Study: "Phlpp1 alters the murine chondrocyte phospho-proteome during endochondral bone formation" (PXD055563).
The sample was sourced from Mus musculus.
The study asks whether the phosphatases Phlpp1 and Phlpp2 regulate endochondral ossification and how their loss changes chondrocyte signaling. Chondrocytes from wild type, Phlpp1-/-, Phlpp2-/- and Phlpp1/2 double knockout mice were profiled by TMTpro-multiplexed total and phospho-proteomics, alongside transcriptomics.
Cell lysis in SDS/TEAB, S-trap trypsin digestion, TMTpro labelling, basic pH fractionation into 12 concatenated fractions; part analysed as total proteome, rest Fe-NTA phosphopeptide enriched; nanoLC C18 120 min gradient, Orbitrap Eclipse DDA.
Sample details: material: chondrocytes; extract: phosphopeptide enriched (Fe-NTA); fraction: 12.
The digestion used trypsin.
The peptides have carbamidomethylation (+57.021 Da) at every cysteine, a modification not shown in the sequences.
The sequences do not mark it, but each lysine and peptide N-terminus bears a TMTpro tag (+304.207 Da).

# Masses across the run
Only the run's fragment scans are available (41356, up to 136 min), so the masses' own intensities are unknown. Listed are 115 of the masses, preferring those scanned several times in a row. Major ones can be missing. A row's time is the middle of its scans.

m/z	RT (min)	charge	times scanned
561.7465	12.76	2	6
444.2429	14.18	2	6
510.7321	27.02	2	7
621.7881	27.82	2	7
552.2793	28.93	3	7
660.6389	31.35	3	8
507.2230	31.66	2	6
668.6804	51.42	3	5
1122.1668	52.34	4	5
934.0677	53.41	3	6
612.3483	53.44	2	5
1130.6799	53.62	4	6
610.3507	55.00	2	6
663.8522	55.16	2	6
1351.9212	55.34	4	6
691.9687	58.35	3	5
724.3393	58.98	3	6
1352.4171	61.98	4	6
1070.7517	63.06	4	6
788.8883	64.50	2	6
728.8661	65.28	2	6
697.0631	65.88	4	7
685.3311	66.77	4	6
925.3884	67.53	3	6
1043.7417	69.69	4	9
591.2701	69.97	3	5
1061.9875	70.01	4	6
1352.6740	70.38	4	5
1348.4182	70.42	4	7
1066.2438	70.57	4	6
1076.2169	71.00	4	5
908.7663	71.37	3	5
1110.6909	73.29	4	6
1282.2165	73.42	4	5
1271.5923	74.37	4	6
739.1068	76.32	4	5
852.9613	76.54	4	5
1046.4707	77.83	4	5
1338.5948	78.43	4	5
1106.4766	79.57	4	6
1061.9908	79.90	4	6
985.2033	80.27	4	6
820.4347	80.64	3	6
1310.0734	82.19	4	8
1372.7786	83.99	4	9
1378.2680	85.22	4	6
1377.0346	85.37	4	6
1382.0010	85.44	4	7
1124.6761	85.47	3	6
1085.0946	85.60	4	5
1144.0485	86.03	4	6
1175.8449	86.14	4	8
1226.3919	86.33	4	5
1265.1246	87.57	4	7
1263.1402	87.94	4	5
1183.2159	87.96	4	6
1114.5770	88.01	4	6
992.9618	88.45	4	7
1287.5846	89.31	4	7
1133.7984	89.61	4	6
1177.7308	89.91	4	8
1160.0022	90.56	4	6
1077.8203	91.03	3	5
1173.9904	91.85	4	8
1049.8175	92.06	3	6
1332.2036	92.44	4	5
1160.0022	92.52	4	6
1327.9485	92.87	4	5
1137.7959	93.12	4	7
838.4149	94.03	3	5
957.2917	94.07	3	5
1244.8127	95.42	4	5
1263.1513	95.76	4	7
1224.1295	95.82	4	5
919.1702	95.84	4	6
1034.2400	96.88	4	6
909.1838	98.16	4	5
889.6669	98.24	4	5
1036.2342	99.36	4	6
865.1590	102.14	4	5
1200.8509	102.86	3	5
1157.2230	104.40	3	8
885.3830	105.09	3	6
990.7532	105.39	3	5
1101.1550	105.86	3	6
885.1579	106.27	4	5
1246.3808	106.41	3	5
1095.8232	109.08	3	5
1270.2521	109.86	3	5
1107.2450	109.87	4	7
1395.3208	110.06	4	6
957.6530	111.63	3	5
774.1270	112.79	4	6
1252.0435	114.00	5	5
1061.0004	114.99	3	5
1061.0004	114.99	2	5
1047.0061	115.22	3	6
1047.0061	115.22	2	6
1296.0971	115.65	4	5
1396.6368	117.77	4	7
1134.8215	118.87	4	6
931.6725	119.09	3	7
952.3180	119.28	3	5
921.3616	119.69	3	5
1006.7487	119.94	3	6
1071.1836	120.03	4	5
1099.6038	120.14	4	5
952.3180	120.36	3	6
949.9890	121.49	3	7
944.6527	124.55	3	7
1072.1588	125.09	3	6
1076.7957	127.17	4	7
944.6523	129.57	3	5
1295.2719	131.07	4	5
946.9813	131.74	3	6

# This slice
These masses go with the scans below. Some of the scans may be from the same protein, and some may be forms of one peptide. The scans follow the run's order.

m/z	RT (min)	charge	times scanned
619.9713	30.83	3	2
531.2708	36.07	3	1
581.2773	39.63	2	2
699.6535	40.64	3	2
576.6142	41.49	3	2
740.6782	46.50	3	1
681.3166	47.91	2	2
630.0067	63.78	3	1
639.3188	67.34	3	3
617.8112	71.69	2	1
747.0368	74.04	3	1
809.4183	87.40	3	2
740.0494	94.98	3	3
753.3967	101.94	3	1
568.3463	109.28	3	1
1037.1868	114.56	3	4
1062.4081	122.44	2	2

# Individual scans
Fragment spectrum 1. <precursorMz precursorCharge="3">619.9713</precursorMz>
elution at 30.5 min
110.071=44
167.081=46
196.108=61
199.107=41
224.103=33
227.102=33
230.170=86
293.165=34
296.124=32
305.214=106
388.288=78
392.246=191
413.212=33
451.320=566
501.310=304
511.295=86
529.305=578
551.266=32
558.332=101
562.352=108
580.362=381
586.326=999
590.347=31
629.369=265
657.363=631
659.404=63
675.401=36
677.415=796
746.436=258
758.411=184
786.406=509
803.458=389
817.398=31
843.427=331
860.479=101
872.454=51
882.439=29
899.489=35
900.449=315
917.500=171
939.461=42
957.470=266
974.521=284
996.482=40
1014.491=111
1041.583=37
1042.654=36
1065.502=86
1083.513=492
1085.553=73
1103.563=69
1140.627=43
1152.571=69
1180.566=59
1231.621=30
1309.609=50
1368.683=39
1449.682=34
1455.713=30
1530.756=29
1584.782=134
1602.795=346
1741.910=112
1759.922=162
Best candidate: SHGAEGGGGS(+79.97)PEK
Probability correct: 99%
Runners-up: none close
Protein: Ubiquitin carboxyl-terminal hydrolase MINDY-1 (Mindy1, Q76LS9)
Annotated peaks:
- immonium H, 110.071
- int(PE-CO), 199.107
- int(PE), 227.102
- tag ion, 305.214
- b1, 392.246
- b6-H2O²⁺, 413.212
- y1, 451.320
- a2, 501.310
- b2-H2O, 511.295
- b2, 529.305
- a3, 558.332
- y2-H2O, 562.352
- y2, 580.362
- b3, 586.326
- a4, 629.369
- b4, 657.363
- y3-H2O, 659.404
- y3, 677.415
- y4-H3PO4, 746.436
- a5, 758.411
- b5, 786.406
- y5-H3PO4, 803.458
- b6, 843.427
- y6-H3PO4, 860.479
- a7, 872.454
- b7-H2O, 882.439
- b7, 900.449
- y7-H3PO4, 917.500
- b8-H2O, 939.461
- b8, 957.470
- y8-H3PO4, 974.521
- b9-H2O, 996.482
- b9, 1014.491
- b10-H3PO4, 1083.513
- y9-H3PO4, 1103.563
- b11-H3PO4, 1180.566
- y11-H3PO4, 1231.621
- b12-H3PO4, 1309.609
- y12-H3PO4, 1368.683

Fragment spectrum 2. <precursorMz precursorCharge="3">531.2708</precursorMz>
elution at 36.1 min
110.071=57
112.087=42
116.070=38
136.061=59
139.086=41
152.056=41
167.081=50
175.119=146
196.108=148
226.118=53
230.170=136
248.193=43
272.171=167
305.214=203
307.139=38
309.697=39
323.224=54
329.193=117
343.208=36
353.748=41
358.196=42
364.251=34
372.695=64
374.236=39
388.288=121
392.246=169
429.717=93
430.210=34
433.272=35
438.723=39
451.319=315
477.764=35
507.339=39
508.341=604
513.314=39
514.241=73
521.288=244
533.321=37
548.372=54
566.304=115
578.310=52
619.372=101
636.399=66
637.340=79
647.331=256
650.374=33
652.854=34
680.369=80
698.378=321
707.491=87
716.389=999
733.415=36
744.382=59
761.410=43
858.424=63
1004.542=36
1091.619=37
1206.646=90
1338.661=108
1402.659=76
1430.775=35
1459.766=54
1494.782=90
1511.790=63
Best candidate: SEGS(+79.97)PNQGK
Probability correct: 99%
Runners-up: none close
Protein: Ribosome-binding protein 1 (Rrbp1, Q99PL5)
Annotated peaks:
- tag ion, 305.214
- a1, 364.251
- b1, 392.246
- y1, 451.319
- y2, 508.341
- b2, 521.288
- b3, 578.310
- y3-NH3, 619.372
- y3, 636.399
- b4-H3PO4, 647.331
- y4-NH3, 733.415
- b5-H3PO4, 744.382
- b6-H3PO4, 858.424

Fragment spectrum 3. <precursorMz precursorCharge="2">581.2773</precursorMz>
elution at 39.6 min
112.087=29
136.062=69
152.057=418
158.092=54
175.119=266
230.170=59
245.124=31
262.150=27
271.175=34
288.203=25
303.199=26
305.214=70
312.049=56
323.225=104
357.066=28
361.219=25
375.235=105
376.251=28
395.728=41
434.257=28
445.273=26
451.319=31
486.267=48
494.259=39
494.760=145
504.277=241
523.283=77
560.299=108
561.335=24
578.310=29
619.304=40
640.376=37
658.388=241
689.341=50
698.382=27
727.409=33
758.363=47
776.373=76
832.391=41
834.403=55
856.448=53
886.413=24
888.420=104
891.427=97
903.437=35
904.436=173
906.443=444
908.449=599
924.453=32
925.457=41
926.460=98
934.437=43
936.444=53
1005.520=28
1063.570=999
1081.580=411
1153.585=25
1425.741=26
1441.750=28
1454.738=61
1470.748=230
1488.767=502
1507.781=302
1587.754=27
Best candidate: AS(+79.97)DESLR
Probability correct: 90%
Runners-up: none close
Protein: Sodium-dependent phosphate transporter 2 (Slc20a2, Q80UP8)
Annotated peaks:
- immonium R-NH3, 112.087
- y1-NH3, 158.092
- y1, 175.119
- y2-NH3, 271.175
- y2, 288.203
- tag ion, 305.214
- y3, 375.235
- b1, 376.251
- b2-H3PO4, 445.273
- y4-H2O, 486.267
- y4, 504.277
- b3-H3PO4, 560.299
- y5, 619.304
- b4-H3PO4, 689.341
- b5-H3PO4, 776.373

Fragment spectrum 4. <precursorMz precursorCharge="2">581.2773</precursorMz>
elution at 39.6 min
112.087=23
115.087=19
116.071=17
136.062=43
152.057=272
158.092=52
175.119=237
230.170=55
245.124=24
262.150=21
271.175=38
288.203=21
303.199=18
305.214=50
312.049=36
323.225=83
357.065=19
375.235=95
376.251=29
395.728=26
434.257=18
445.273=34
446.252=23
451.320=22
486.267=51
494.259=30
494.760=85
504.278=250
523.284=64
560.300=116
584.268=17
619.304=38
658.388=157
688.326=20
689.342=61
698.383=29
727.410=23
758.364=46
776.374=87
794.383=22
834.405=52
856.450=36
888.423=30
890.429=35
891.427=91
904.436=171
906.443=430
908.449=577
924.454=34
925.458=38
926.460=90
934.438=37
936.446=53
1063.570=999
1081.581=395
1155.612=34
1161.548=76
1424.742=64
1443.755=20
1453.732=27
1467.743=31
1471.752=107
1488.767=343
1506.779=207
The same precursor as scan 3 and at about the same time. Shared peaks include scan 3's b1, y1, y2, y3, y4 and y5.
Best candidate: AS(+79.97)DESLR
Probability correct: 99%
Runners-up: none close
Protein: Sodium-dependent phosphate transporter 2 (Slc20a2, Q80UP8)
Annotated peaks:
- immonium R-NH3, 112.087
- y1-NH3, 158.092
- y1, 175.119
- y2-NH3, 271.175
- y2, 288.203
- tag ion, 305.214
- y3, 375.235
- b1, 376.251
- b2-H3PO4, 445.273
- y4-H2O, 486.267
- y4, 504.278
- b3-H3PO4, 560.300
- y5, 619.304
- y6-H3PO4, 688.326
- b4-H3PO4, 689.342
- b5-H3PO4, 776.374
- prec, 1161.548

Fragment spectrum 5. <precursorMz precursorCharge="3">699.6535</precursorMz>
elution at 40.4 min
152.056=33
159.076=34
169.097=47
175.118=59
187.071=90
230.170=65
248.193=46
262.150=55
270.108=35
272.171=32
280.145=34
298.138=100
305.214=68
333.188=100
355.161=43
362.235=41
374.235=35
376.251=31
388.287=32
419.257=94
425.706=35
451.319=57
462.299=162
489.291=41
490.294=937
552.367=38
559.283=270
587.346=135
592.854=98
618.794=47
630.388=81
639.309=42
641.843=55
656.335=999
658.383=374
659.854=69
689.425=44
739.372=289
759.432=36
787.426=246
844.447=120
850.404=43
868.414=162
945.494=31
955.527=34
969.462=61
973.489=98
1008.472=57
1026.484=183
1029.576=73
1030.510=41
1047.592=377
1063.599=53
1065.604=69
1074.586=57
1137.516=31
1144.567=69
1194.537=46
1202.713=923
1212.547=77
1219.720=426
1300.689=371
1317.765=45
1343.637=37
Best candidate: GGAPAEGEGTET(+79.97)PPEASR
Probability correct: 98%
Runners-up: none close
Protein: DNA (cytosine-5)-methyltransferase 3A (Dnmt3a, O88508)
Annotated peaks:
- int(GT), 159.076
- int(AP), 169.097
- y1, 175.118
- int(EG), 187.071
- y2, 262.150
- y5²⁺, 280.145
- int(PAE), 298.138
- tag ion, 305.214
- y3, 333.188
- int(PAEG), 355.161
- b1, 362.235
- b2, 419.257
- a3, 462.299
- b3, 490.294
- y5, 559.283
- b4, 587.346
- a5, 630.388
- y6-NH3, 639.309
- y6, 656.335
- b5, 658.383
- y7-H3PO4, 739.372
- a6, 759.432
- b6, 787.426
- b7, 844.447
- y8-H3PO4, 868.414
- a8, 945.494
- y9-H3PO4, 969.462
- b8, 973.489
- y10-H3PO4, 1026.484
- b9, 1030.510
- y12-H3PO4, 1212.547
- b12-H3PO4, 1343.637

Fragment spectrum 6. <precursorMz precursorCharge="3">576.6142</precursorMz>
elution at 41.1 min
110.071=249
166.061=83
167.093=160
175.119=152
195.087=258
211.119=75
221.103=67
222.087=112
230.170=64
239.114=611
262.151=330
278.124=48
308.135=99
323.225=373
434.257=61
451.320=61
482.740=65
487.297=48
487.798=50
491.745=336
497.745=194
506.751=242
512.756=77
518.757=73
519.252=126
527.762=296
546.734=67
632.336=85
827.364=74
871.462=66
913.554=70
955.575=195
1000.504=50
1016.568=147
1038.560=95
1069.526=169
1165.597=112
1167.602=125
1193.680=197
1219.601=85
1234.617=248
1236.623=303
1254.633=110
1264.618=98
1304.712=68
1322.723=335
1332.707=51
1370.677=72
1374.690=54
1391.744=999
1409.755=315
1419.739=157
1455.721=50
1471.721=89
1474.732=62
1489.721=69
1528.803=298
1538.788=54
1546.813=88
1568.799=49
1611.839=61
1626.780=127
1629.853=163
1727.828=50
Best candidate: THSEGS(+79.97)LLQESR
Probability correct: 75%
Runners-up: T(+79.97)HSEGSLLQESR - 5%; THS(+79.97)EGSLLQESR - 5%
These differ only in where the modification sits.
Protein: Regulator of G-protein signaling 3 (Rgs3, Q9DC04)
Annotated peaks (top candidate):
- immonium H, 110.071
- y1, 175.119
- y2, 262.151
- y4, 519.252
- y5, 632.336
- y8-H3PO4, 871.462
- y9-H3PO4, 1000.504
- b11-H3PO4, 1455.721
- prec, 1727.828

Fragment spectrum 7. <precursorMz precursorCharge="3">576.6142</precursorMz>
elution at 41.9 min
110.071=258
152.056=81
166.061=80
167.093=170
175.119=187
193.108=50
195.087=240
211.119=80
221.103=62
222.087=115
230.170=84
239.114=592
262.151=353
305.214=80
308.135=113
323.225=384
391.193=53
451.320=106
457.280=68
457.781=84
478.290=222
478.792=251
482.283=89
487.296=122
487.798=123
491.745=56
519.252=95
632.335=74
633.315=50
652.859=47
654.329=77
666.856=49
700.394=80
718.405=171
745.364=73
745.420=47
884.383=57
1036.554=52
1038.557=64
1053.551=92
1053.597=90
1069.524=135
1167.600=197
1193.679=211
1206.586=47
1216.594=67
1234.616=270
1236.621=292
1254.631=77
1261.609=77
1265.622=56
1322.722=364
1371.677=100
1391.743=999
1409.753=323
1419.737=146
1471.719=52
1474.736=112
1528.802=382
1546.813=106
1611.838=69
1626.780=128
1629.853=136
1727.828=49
Best candidate: T(+79.97)HSEGSLLQESR
Probability correct: 35%
Runners-up: THS(+79.97)EGSLLQESR - 30%; THSEGS(+79.97)LLQESR - 25%
These differ only in where the modification sits.
Protein: Regulator of G-protein signaling 3 (Rgs3, Q9DC04)
Annotated peaks (top candidate):
- immonium H, 110.071
- y1, 175.119
- y2, 262.151
- tag ion, 305.214
- y3, 391.193
- y4, 519.252
- y5, 632.335
- y6, 745.420
- prec, 1727.828

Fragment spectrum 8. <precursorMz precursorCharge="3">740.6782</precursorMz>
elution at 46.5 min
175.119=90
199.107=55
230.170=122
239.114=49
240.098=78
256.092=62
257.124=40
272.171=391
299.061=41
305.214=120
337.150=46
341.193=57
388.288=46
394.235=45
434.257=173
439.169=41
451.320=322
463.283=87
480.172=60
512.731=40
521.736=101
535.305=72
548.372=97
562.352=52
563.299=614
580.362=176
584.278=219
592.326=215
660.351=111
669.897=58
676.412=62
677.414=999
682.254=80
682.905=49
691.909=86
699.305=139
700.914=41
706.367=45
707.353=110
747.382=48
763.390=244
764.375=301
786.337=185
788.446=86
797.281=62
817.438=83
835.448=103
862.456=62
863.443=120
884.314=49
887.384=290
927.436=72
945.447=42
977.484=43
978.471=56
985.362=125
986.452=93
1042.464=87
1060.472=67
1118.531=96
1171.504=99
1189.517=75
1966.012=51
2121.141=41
Best candidate: ASSSSSHTESS(+79.97)RT(+79.97)K
Probability correct: 20%
Runners-up: ASSSSSHTES(+79.97)S(+79.97)RTK - 15%; ASSSSSHTES(+79.97)SRT(+79.97)K - 10%; ASS(+79.97)S(+79.97)SSHTESSRTK - 10%; anything else - 45%
These differ only in where the modification sits.
Protein: AF4/FMR2 family member 1 (Aff1, O88573), if the peptide is right
Annotated peaks (top candidate):
- tag ion, 305.214
- y1, 451.320
- b2, 463.283
- y5-H2O²⁺, 512.731
- y5²⁺, 521.736
- b5-H2O, 706.367
- b12-NH3²⁺, 786.337
- y5, 1042.464
- y6, 1171.504

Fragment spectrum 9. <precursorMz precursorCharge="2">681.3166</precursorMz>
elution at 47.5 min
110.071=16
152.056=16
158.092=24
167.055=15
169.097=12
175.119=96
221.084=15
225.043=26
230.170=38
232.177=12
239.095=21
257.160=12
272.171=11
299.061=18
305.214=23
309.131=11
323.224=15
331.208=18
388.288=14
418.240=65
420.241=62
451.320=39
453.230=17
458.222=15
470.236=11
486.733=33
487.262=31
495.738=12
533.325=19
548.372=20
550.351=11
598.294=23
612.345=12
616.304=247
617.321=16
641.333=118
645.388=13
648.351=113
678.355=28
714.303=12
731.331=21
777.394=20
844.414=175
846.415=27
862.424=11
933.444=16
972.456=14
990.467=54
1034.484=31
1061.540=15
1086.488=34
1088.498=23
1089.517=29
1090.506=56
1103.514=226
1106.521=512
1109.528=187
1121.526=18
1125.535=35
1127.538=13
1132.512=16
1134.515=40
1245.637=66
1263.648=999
Best candidate: DLDES(+79.97)SGVR
Probability correct: 98%
Runners-up: none close
Protein: E3 ubiquitin-protein ligase KCMF1 (Kcmf1, Q80UY2)
Annotated peaks:
- y1-NH3, 158.092
- y1, 175.119
- y2-NH3, 257.160
- tag ion, 305.214
- y3, 331.208
- y4, 418.240
- b1, 420.241
- y5-H3PO4, 487.262
- b2, 533.325
- y6-H3PO4, 616.304
- b3, 648.351
- y7-H3PO4, 731.331
- b4, 777.394
- y8-H3PO4, 844.414
- b5-H3PO4, 846.415
- b6-H3PO4, 933.444
- b7-H3PO4, 990.467

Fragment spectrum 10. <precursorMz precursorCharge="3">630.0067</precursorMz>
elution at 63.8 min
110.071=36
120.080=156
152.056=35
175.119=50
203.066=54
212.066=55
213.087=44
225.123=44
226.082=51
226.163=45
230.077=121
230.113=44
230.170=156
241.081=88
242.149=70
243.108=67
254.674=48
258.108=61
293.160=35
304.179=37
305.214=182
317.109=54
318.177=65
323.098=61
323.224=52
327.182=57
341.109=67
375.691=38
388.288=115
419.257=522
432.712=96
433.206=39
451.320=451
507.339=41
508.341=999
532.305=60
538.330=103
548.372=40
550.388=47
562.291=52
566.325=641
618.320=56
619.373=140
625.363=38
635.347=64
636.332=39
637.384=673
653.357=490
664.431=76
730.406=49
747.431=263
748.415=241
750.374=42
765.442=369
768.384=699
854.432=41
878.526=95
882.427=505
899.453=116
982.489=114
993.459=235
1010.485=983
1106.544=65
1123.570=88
Best candidate: NFSDNQLQEGK
Probability correct: 99%
Runners-up: none close
Protein: Transgelin-2 (Tagln2, Q9WVA4)
Annotated peaks:
- immonium F, 120.080
- int(SD), 203.066
- y1²⁺, 226.163
- int(DN), 230.077
- int(QE-CO), 230.113
- int(QL), 242.149
- int(NQ), 243.108
- y2²⁺, 254.674
- int(QE), 258.108
- tag ion, 305.214
- int(SDN), 317.109
- b1, 419.257
- y1, 451.320
- y2, 508.341
- a2, 538.330
- b2, 566.325
- y3-H2O, 619.373
- a3, 625.363
- b3-H2O, 635.347
- b3-NH3, 636.332
- y3, 637.384
- b3, 653.357
- y4-H2O, 747.431
- y4-NH3, 748.415
- b4-H2O, 750.374
- y4, 765.442
- b4, 768.384
- a5, 854.432
- y5, 878.526
- b5, 882.427
- a6, 982.489
- b6-NH3, 993.459
- b6, 1010.485
- b7-NH3, 1106.544
- b7, 1123.570

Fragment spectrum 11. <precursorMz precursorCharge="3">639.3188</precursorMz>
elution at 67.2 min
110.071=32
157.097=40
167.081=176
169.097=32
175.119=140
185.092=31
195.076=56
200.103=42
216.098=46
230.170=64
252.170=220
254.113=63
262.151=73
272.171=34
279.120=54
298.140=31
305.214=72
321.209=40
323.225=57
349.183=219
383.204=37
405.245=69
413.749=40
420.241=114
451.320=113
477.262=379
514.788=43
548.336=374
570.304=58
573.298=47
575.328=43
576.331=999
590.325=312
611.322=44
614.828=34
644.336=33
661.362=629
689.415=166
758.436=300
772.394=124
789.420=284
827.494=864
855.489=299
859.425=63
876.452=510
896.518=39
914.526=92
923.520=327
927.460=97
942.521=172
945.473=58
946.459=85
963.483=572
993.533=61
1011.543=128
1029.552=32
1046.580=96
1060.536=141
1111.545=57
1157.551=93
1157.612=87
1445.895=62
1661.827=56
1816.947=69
Best candidate: DGVLS(+79.97)PSSQAQLSSR
Probability correct: 99%
Runners-up: none close
Protein: Ubiquitin-conjugating enzyme E2 variant 3 (Uevld, Q3U1V6)
Annotated peaks:
- int(GV), 157.097
- int(PS-H2O), 167.081
- y1, 175.119
- int(PS), 185.092
- int(QA), 200.103
- int(SQ), 216.098
- y2, 262.151
- tag ion, 305.214
- y3, 349.183
- b1, 420.241
- b2, 477.262
- a3, 548.336
- y5-NH3, 573.298
- b3, 576.331
- y5, 590.325
- y6-NH3, 644.336
- y6, 661.362
- b4, 689.415
- b5-H3PO4, 758.436
- y7-NH3, 772.394
- y7, 789.420
- b6-H3PO4, 855.489
- y8-NH3, 859.425
- y8, 876.452
- b7-H3PO4, 942.521
- y9-H2O, 945.473
- y9-NH3, 946.459
- y9, 963.483
- b8-H3PO4, 1029.552
- y10, 1060.536
- b9-H3PO4, 1157.612

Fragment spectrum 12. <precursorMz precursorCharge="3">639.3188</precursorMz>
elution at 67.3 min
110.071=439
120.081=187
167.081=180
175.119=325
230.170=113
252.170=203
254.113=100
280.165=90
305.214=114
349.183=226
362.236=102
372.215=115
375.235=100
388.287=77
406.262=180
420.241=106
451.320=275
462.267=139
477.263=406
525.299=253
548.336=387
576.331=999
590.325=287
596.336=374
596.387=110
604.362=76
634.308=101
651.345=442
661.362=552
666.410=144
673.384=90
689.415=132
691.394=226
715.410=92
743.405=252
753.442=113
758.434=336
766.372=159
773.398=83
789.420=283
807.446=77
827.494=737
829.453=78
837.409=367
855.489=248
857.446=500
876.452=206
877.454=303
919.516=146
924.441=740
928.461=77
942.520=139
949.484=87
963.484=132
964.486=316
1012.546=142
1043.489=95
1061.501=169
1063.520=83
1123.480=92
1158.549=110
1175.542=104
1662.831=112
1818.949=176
Same precursor as scan 11 and at about the same time. Recurring here: scan 11's b4, y1, y3, y5, y6, y7, y8 and y9.
Best candidate: DGVLS(+79.97)PSSQAQLSSR
Probability correct: 99%
Runners-up: none close
Protein: Ubiquitin-conjugating enzyme E2 variant 3 (Uevld, Q3U1V6)
Annotated peaks:
- y1, 175.119
- tag ion, 305.214
- y3, 349.183
- b1, 420.241
- y4, 462.267
- b2, 477.263
- a3, 548.336
- b3, 576.331
- y5, 590.325
- y6, 661.362
- b4, 689.415
- b5-H3PO4, 758.434
- y7, 789.420
- b6-H3PO4, 855.489
- y8, 876.452
- b7-H3PO4, 942.520
- y9, 963.484

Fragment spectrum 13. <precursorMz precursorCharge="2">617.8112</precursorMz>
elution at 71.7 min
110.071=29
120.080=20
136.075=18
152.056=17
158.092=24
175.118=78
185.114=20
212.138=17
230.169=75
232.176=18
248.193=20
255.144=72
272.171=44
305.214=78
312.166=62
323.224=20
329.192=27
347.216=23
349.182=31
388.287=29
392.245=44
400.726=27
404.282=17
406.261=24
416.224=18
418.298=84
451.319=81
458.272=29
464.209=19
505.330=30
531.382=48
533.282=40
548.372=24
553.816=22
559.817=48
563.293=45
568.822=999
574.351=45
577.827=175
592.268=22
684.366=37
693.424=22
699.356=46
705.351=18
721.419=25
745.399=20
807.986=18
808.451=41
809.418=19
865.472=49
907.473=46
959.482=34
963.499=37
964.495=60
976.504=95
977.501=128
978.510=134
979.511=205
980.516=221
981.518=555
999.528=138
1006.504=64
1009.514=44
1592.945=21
Best candidate: SLS(+79.97)FSGPR
Probability correct: 99%
Runners-up: none close
Protein: NHS-like protein 1 (Nhsl1, Q8CAF4)
Annotated peaks:
- immonium F, 120.080
- y1-NH3, 158.092
- y1, 175.118
- y2-NH3, 255.144
- y2, 272.171
- tag ion, 305.214
- y3-NH3, 312.166
- y3, 329.192
- b1, 392.245
- y4, 416.224
- b2, 505.330
- y5, 563.293
- prec-H3PO4²⁺, 568.822
- b3-H3PO4, 574.351
- b4-H3PO4, 721.419
- y7-H3PO4, 745.399
- b5-H3PO4, 808.451
- b6-H3PO4, 865.472

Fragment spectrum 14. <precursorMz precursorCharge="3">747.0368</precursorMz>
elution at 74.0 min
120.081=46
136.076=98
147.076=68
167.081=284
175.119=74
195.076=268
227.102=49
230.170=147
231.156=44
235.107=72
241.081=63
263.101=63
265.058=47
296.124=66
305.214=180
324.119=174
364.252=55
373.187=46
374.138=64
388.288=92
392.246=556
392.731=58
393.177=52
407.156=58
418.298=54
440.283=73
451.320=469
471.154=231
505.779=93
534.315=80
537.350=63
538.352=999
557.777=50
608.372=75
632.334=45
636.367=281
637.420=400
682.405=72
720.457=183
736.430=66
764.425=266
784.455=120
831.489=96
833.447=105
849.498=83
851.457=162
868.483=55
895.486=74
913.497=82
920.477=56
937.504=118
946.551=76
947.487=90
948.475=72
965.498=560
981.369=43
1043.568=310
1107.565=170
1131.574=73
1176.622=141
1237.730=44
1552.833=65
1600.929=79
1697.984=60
Best candidate: SPFQSNPS(+79.97)PEM(+15.99)VSK
Probability correct: 99%
Runners-up: none close
Protein: AT-rich interactive domain-containing protein 4B (Arid4b, A2CG63)
Annotated peaks:
- immonium F, 120.081
- int(PE), 227.102
- int(PS(+79.97)), 265.058
- tag ion, 305.214
- a1, 364.252
- int(PFQ), 373.187
- int(PEM(+15.99)), 374.138
- b1, 392.246
- y4²⁺, 392.731
- y1, 451.320
- y6²⁺, 505.779
- y2, 538.352
- a3, 608.372
- b3, 636.367
- y3, 637.420
- y4-CH4SO, 720.457
- a4, 736.430
- b4, 764.425
- y4, 784.455
- b5-H2O, 833.447
- y5-CH4SO, 849.498
- b5, 851.457
- y5-H2O, 895.486
- y5, 913.497
- a6, 937.504
- y6-CH4SO, 946.551
- b6-H2O, 947.487
- b6-NH3, 948.475
- b6, 965.498
- b8-H3PO4, 1131.574
- y8-H3PO4, 1176.622

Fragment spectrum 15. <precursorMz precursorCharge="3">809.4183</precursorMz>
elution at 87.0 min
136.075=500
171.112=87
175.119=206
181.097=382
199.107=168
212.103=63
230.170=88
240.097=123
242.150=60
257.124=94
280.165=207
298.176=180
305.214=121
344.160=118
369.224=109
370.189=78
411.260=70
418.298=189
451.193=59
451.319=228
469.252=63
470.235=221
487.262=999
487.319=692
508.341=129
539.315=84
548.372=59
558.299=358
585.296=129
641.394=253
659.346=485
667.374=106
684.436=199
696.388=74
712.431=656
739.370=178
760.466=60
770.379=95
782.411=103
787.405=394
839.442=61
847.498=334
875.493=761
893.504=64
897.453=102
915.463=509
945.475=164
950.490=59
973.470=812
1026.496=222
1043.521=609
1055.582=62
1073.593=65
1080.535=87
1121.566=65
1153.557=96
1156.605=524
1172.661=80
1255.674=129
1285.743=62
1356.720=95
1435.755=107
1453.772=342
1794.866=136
Best candidate: LS(+79.97)PGAYPTVIQQQTAPSQR
Probability correct: 99%
Runners-up: none close
Protein: Nuclear factor of activated T-cells, cytoplasmic 2 (Nfatc2, Q60591)
Annotated peaks:
- immonium Y, 136.075
- int(PT-CO), 171.112
- y1, 175.119
- int(PT-H2O), 181.097
- int(PT), 199.107
- int(IQ), 242.150
- int(QQ), 257.124
- int(PTV-H2O), 280.165
- int(PTV), 298.176
- tag ion, 305.214
- int(PTVI), 411.260
- b1, 418.298
- y4-H2O, 469.252
- y4-NH3, 470.235
- y4, 487.262
- b2-H3PO4, 487.319
- int(PTVIQ), 539.315
- y5, 558.299
- b2, 585.296
- b4-H3PO4, 641.394
- y6, 659.346
- int(PTVIQQ), 667.374
- b5-H3PO4, 712.431
- b4, 739.370
- y7-NH3, 770.379
- y7, 787.405
- b6-H3PO4, 875.493
- y8-H2O, 897.453
- y8, 915.463
- a6, 945.475
- b6, 973.470
- y9-NH3, 1026.496
- y9, 1043.521
- b8-H3PO4, 1073.593
- b8-H2O, 1153.557
- y10, 1156.605
- b9-H3PO4, 1172.661
- y11, 1255.674
- b10-H3PO4, 1285.743
- y12, 1356.720
- y13-H2O, 1435.755
- y13, 1453.772

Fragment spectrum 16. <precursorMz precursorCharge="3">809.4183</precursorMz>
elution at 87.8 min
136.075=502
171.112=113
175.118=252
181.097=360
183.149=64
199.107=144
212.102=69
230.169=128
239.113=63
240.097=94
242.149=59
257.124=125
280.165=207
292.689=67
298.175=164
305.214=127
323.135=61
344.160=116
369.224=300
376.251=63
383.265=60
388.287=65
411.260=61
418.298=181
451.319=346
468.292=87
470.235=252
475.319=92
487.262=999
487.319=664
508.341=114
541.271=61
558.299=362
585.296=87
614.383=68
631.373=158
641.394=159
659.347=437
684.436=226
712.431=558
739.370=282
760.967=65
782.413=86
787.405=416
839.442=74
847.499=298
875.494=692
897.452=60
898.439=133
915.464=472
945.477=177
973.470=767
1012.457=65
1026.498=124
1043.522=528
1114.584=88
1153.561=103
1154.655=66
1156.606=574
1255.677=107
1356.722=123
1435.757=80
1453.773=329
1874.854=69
The same precursor as scan 15. Shared peaks include scan 15's y6, y7, y8, y9, y10, y11, y12 and y13.
Best candidate: LS(+79.97)PGAYPTVIQQQTAPSQR
Probability correct: 99%
Runners-up: none close
Protein: Nuclear factor of activated T-cells, cytoplasmic 2 (Nfatc2, Q60591)
Annotated peaks:
- immonium Y, 136.075
- int(PT-CO), 171.112
- y1, 175.118
- int(PT-H2O), 181.097
- int(PT), 199.107
- int(IQ), 242.149
- int(QQ), 257.124
- int(PTV-H2O), 280.165
- int(PTV), 298.175
- tag ion, 305.214
- int(PTVI), 411.260
- b1, 418.298
- y4-NH3, 470.235
- y4, 487.262
- b2-H3PO4, 487.319
- y5-NH3, 541.271
- y5, 558.299
- b2, 585.296
- b4-H3PO4, 641.394
- y6, 659.347
- b5-H3PO4, 712.431
- b4, 739.370
- y7, 787.405
- b6-H3PO4, 875.494
- y8-H2O, 897.452
- y8-NH3, 898.439
- y8, 915.464
- a6, 945.477
- b6, 973.470
- y9-NH3, 1026.498
- y9, 1043.522
- b8-H2O, 1153.561
- y10, 1156.606
- y11, 1255.677
- y12, 1356.722
- y13-H2O, 1435.757
- y13, 1453.773

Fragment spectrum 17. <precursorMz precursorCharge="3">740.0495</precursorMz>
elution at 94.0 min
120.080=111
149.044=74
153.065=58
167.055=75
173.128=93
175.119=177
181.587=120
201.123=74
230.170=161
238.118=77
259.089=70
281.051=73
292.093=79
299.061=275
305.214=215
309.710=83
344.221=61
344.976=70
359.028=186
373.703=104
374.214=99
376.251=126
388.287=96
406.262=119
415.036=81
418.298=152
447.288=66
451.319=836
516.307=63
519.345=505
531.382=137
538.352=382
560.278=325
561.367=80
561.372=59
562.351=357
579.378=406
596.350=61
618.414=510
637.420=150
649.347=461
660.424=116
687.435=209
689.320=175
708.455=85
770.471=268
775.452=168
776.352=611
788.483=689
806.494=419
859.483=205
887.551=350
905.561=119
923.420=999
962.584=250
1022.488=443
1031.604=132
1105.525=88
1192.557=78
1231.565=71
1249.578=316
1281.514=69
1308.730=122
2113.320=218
Best candidate: TLVSTVGSM(+15.99)VFSEGEAQR
Probability correct: 99%
Runners-up: none close
Protein: Ribosome-binding protein 1 (Rrbp1, Q99PL5)
Annotated peaks:
- immonium F, 120.080
- int(TV-CO), 173.128
- y1, 175.119
- int(TV), 201.123
- tag ion, 305.214
- y3, 374.214
- b1, 406.262
- b2, 519.345
- y5, 560.278
- b3, 618.414
- b4-H2O, 687.435
- y6, 689.320
- y7, 776.352
- b5-H2O, 788.483
- b5, 806.494
- b6-H2O, 887.551
- b6, 905.561
- y8, 923.420
- b7, 962.584
- y9, 1022.488
- b8-H2O, 1031.604
- y10-CH4SO, 1105.525
- y11-CH4SO, 1192.557
- y12-CH4SO, 1249.578

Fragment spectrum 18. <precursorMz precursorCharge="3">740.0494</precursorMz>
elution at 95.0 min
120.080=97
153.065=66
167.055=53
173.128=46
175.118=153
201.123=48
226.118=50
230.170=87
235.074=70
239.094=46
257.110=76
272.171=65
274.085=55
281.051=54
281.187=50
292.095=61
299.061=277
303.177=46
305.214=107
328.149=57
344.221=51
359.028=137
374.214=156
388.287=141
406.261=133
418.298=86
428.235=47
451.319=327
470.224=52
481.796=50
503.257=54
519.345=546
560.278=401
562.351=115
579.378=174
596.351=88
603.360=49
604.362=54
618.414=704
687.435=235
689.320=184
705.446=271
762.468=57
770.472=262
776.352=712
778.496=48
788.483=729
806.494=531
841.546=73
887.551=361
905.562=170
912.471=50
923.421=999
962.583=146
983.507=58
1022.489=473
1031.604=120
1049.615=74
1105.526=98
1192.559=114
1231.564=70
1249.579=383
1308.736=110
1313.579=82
Same precursor as scan 17. Shared peaks include that scan's b7, y1, y3, y5, y6, y7, y8 and y9.
Best candidate: TLVSTVGSM(+15.99)VFSEGEAQR
Probability correct: 99%
Runners-up: none close
Protein: Ribosome-binding protein 1 (Rrbp1, Q99PL5)
Annotated peaks:
- immonium F, 120.080
- int(TV-CO), 173.128
- y1, 175.118
- int(TV), 201.123
- int(SM(+15.99)), 235.074
- int(GSM(+15.99)-H2O), 274.085
- int(GSM(+15.99)), 292.095
- y2, 303.177
- tag ion, 305.214
- y3, 374.214
- b1, 406.261
- y4, 503.257
- b2, 519.345
- y5, 560.278
- b3, 618.414
- b4-H2O, 687.435
- y6, 689.320
- b4, 705.446
- y7, 776.352
- a5, 778.496
- b5-H2O, 788.483
- b5, 806.494
- b6-H2O, 887.551
- b6, 905.562
- y8, 923.421
- b7, 962.583
- y9, 1022.489
- b8-H2O, 1031.604
- b8, 1049.615
- y10-CH4SO, 1105.526
- y11-CH4SO, 1192.559
- y12-CH4SO, 1249.579
- y12, 1313.579

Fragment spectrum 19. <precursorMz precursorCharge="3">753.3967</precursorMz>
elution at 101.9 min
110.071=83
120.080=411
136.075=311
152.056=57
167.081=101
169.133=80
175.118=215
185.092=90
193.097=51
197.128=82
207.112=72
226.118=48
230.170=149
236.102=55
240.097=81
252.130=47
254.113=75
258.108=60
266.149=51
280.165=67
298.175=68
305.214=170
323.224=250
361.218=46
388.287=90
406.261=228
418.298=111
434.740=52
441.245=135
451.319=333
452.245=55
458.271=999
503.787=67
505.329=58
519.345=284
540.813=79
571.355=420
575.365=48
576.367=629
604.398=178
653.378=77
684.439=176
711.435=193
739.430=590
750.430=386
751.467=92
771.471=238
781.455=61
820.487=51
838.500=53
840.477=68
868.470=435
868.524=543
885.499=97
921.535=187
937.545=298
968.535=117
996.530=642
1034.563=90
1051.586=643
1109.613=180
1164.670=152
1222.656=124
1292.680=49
Best candidate: TIGYEQINS(+79.97)PSLLPSVR
Probability correct: 99%
Runners-up: none close
Protein: MORC family CW-type zinc finger protein 4 (Morc4, Q8BMD7)
Annotated peaks:
- immonium Y, 136.075
- int(PS-H2O), 167.081
- y1, 175.118
- int(PS), 185.092
- int(EQ-H2O), 240.097
- int(EQ), 258.108
- int(PSL-H2O), 280.165
- int(PSL), 298.175
- tag ion, 305.214
- y3, 361.218
- b1, 406.261
- y4-NH3, 441.245
- y4, 458.271
- b2, 519.345
- y5, 571.355
- b3, 576.367
- y6, 684.439
- a4, 711.435
- b4, 739.430
- y7, 771.471
- a5, 840.477
- b5, 868.470
- y8, 868.524
- y9-H3PO4, 937.545
- a6, 968.535
- b6, 996.530
- y10-H3PO4, 1051.586
- b7, 1109.613
- y11-H3PO4, 1164.670
- b9-H3PO4, 1292.680

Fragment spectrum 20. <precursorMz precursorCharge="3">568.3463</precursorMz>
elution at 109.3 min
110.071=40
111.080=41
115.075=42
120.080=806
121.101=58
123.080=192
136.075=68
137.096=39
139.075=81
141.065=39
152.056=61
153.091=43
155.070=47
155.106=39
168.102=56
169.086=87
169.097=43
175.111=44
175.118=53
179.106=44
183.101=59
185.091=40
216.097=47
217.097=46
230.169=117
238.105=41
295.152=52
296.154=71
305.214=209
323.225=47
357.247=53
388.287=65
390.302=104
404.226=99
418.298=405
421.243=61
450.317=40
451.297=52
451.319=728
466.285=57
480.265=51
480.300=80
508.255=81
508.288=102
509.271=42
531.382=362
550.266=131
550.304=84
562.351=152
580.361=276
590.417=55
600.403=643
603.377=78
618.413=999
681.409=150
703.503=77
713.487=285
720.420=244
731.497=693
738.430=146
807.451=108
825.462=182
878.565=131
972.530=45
Best candidate: IISIFSGTEK
Probability correct: 99%
Runners-up: none close
Protein: Serine/threonine-protein kinase PAK 2 (Pak2, Q8CIN4)
Annotated peaks:
- immonium F, 120.080
- tag ion, 305.214
- a1, 390.302
- y5-H2O²⁺, 404.226
- b1, 418.298
- y1, 451.319
- b2, 531.382
- y2-H2O, 562.351
- y2, 580.361
- a3, 590.417
- b3-H2O, 600.403
- b3, 618.413
- y3, 681.409
- a4, 703.503
- b4-H2O, 713.487
- y4-H2O, 720.420
- b4, 731.497
- y4, 738.430
- y5-H2O, 807.451
- y5, 825.462
- b5, 878.565
- y6, 972.530

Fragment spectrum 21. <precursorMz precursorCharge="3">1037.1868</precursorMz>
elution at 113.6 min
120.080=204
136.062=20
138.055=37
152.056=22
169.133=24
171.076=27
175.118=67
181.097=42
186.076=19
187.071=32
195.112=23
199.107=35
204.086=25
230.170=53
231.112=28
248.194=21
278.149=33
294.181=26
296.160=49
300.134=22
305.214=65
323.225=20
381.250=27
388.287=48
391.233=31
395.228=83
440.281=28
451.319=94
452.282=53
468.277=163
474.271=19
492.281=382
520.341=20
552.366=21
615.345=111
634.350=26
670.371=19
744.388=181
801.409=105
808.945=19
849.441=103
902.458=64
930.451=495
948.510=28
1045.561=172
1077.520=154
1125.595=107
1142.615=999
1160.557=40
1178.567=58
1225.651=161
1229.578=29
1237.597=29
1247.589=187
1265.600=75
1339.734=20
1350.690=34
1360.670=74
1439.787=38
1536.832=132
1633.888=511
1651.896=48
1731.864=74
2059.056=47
Best candidate: YFEGEFTSLPPTLT(+79.97)PPVSQSSLTAR
Probability correct: 98%
Runners-up: none close
Protein: Serine/threonine-protein kinase N3 (Pkn3, Q8K045)
Annotated peaks:
- immonium F, 120.080
- y1, 175.118
- int(PT-H2O), 181.097
- int(EG), 187.071
- int(PP), 195.112
- int(PT), 199.107
- int(PPT-H2O), 278.149
- int(PPV), 294.181
- int(PPT), 296.160
- tag ion, 305.214
- int(SLPP), 395.228
- a1, 440.281
- b1, 468.277
- b2, 615.345
- y6, 634.350
- b3, 744.388
- b4, 801.409
- y8, 849.441
- a5, 902.458
- b5, 930.451
- y9, 948.510
- y10, 1045.561
- b6, 1077.520
- y11-NH3, 1125.595
- y11, 1142.615
- b7-H2O, 1160.557
- b7, 1178.567
- y12-H3PO4, 1225.651
- a8, 1237.597
- b8-H2O, 1247.589
- b8, 1265.600
- b9-H2O, 1360.670
- y14-H3PO4, 1439.787
- y15-H3PO4, 1536.832
- y16-H3PO4, 1633.888
- y16, 1731.864

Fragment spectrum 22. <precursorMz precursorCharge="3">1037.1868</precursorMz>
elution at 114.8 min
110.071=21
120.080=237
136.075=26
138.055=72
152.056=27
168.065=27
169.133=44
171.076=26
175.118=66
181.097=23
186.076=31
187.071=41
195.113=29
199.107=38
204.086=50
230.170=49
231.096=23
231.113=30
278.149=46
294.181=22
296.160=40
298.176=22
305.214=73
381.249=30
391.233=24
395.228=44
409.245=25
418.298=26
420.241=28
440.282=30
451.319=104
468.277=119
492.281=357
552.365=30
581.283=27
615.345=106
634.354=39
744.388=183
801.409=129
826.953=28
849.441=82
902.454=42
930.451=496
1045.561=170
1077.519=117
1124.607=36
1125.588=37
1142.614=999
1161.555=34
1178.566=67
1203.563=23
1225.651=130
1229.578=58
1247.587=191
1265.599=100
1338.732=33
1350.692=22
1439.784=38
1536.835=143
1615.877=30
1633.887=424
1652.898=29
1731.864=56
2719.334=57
Same precursor as scan 21. Recurring here: scan 21's b7, b8, y1, y6, y8, y10, y11 and y16.
Best candidate: YFEGEFTSLPPTLT(+79.97)PPVSQSSLTAR
Probability correct: 99%
Runners-up: none close
Protein: Serine/threonine-protein kinase N3 (Pkn3, Q8K045)
Annotated peaks:
- immonium F, 120.080
- immonium Y, 136.075
- y1, 175.118
- int(PT-H2O), 181.097
- int(EG), 187.071
- int(PP), 195.113
- int(PT), 199.107
- int(PPT-H2O), 278.149
- int(PPV), 294.181
- int(PPT), 296.160
- int(SLP), 298.176
- tag ion, 305.214
- int(SLPP), 395.228
- int(LPPT), 409.245
- a1, 440.282
- b1, 468.277
- b2, 615.345
- y6, 634.354
- b3, 744.388
- b4, 801.409
- y8, 849.441
- a5, 902.454
- b5, 930.451
- y10, 1045.561
- b6, 1077.519
- y11-H2O, 1124.607
- y11-NH3, 1125.588
- y11, 1142.614
- b7, 1178.566
- y12-H3PO4, 1225.651
- b8-H2O, 1247.587
- b8, 1265.599
- y13-H3PO4, 1338.732
- y14-H3PO4, 1439.784
- y15-H3PO4, 1536.835
- y16-H3PO4, 1633.887
- y16, 1731.864

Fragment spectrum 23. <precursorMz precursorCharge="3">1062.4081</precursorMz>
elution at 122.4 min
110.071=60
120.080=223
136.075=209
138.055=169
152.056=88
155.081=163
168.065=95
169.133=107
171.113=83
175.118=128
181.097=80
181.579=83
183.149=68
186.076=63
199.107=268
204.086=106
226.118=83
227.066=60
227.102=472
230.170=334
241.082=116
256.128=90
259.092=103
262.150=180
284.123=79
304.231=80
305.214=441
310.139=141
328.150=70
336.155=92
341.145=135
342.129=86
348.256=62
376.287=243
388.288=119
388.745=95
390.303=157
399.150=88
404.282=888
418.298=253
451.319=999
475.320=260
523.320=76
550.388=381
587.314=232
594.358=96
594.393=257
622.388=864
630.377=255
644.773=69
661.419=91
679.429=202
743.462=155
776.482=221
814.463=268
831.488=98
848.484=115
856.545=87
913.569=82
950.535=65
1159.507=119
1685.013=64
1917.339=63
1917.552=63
Best candidate: unassigned

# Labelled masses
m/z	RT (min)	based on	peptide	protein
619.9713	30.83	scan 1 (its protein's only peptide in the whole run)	SHGAEGGGGS(+79.97)PEK	Mindy1 (rests on one peptide)
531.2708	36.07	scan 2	SEGS(+79.97)PNQGK	Rrbp1
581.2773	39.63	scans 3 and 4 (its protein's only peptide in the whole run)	AS(+79.97)DESLR	Slc20a2 (rests on one peptide)
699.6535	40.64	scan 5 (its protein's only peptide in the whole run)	GGAPAEGEGTET(+79.97)PPEASR	Dnmt3a (rests on one peptide)
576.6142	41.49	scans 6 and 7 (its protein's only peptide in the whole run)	THSEGS(+79.97)LLQESR (site uncertain)	Rgs3 (rests on one peptide)
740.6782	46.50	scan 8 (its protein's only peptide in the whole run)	ASSSSSHTESS(+79.97)RT(+79.97)K (only a guess)	Aff1, if the peptide is right (rests on one peptide)
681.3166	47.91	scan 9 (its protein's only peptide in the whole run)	DLDES(+79.97)SGVR	Kcmf1 (rests on one peptide)
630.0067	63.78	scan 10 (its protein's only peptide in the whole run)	NFSDNQLQEGK	Tagln2 (rests on one peptide)
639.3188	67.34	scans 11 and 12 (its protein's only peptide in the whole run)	DGVLS(+79.97)PSSQAQLSSR	Uevld (rests on one peptide)
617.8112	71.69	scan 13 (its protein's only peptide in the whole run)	SLS(+79.97)FSGPR	Nhsl1 (rests on one peptide)
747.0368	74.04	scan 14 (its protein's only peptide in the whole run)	SPFQSNPS(+79.97)PEM(+15.99)VSK	Arid4b (rests on one peptide)
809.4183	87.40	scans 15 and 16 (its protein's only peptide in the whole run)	LS(+79.97)PGAYPTVIQQQTAPSQR	Nfatc2 (rests on one peptide)
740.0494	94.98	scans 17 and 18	TLVSTVGSM(+15.99)VFSEGEAQR	Rrbp1
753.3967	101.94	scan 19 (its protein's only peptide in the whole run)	TIGYEQINS(+79.97)PSLLPSVR	Morc4 (rests on one peptide)
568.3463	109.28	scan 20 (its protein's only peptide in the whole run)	IISIFSGTEK	Pak2 (rests on one peptide)
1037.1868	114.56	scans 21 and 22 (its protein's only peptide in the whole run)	YFEGEFTSLPPTLT(+79.97)PPVSQSSLTAR	Pkn3 (rests on one peptide)
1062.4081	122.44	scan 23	unknown	-

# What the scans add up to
- Scans 2, 17 and 18: 2 peptides of Ribosome-binding protein 1 (Rrbp1, Q99PL5). These scans cover residues 763-771 and 855-872 of its 1605 residues.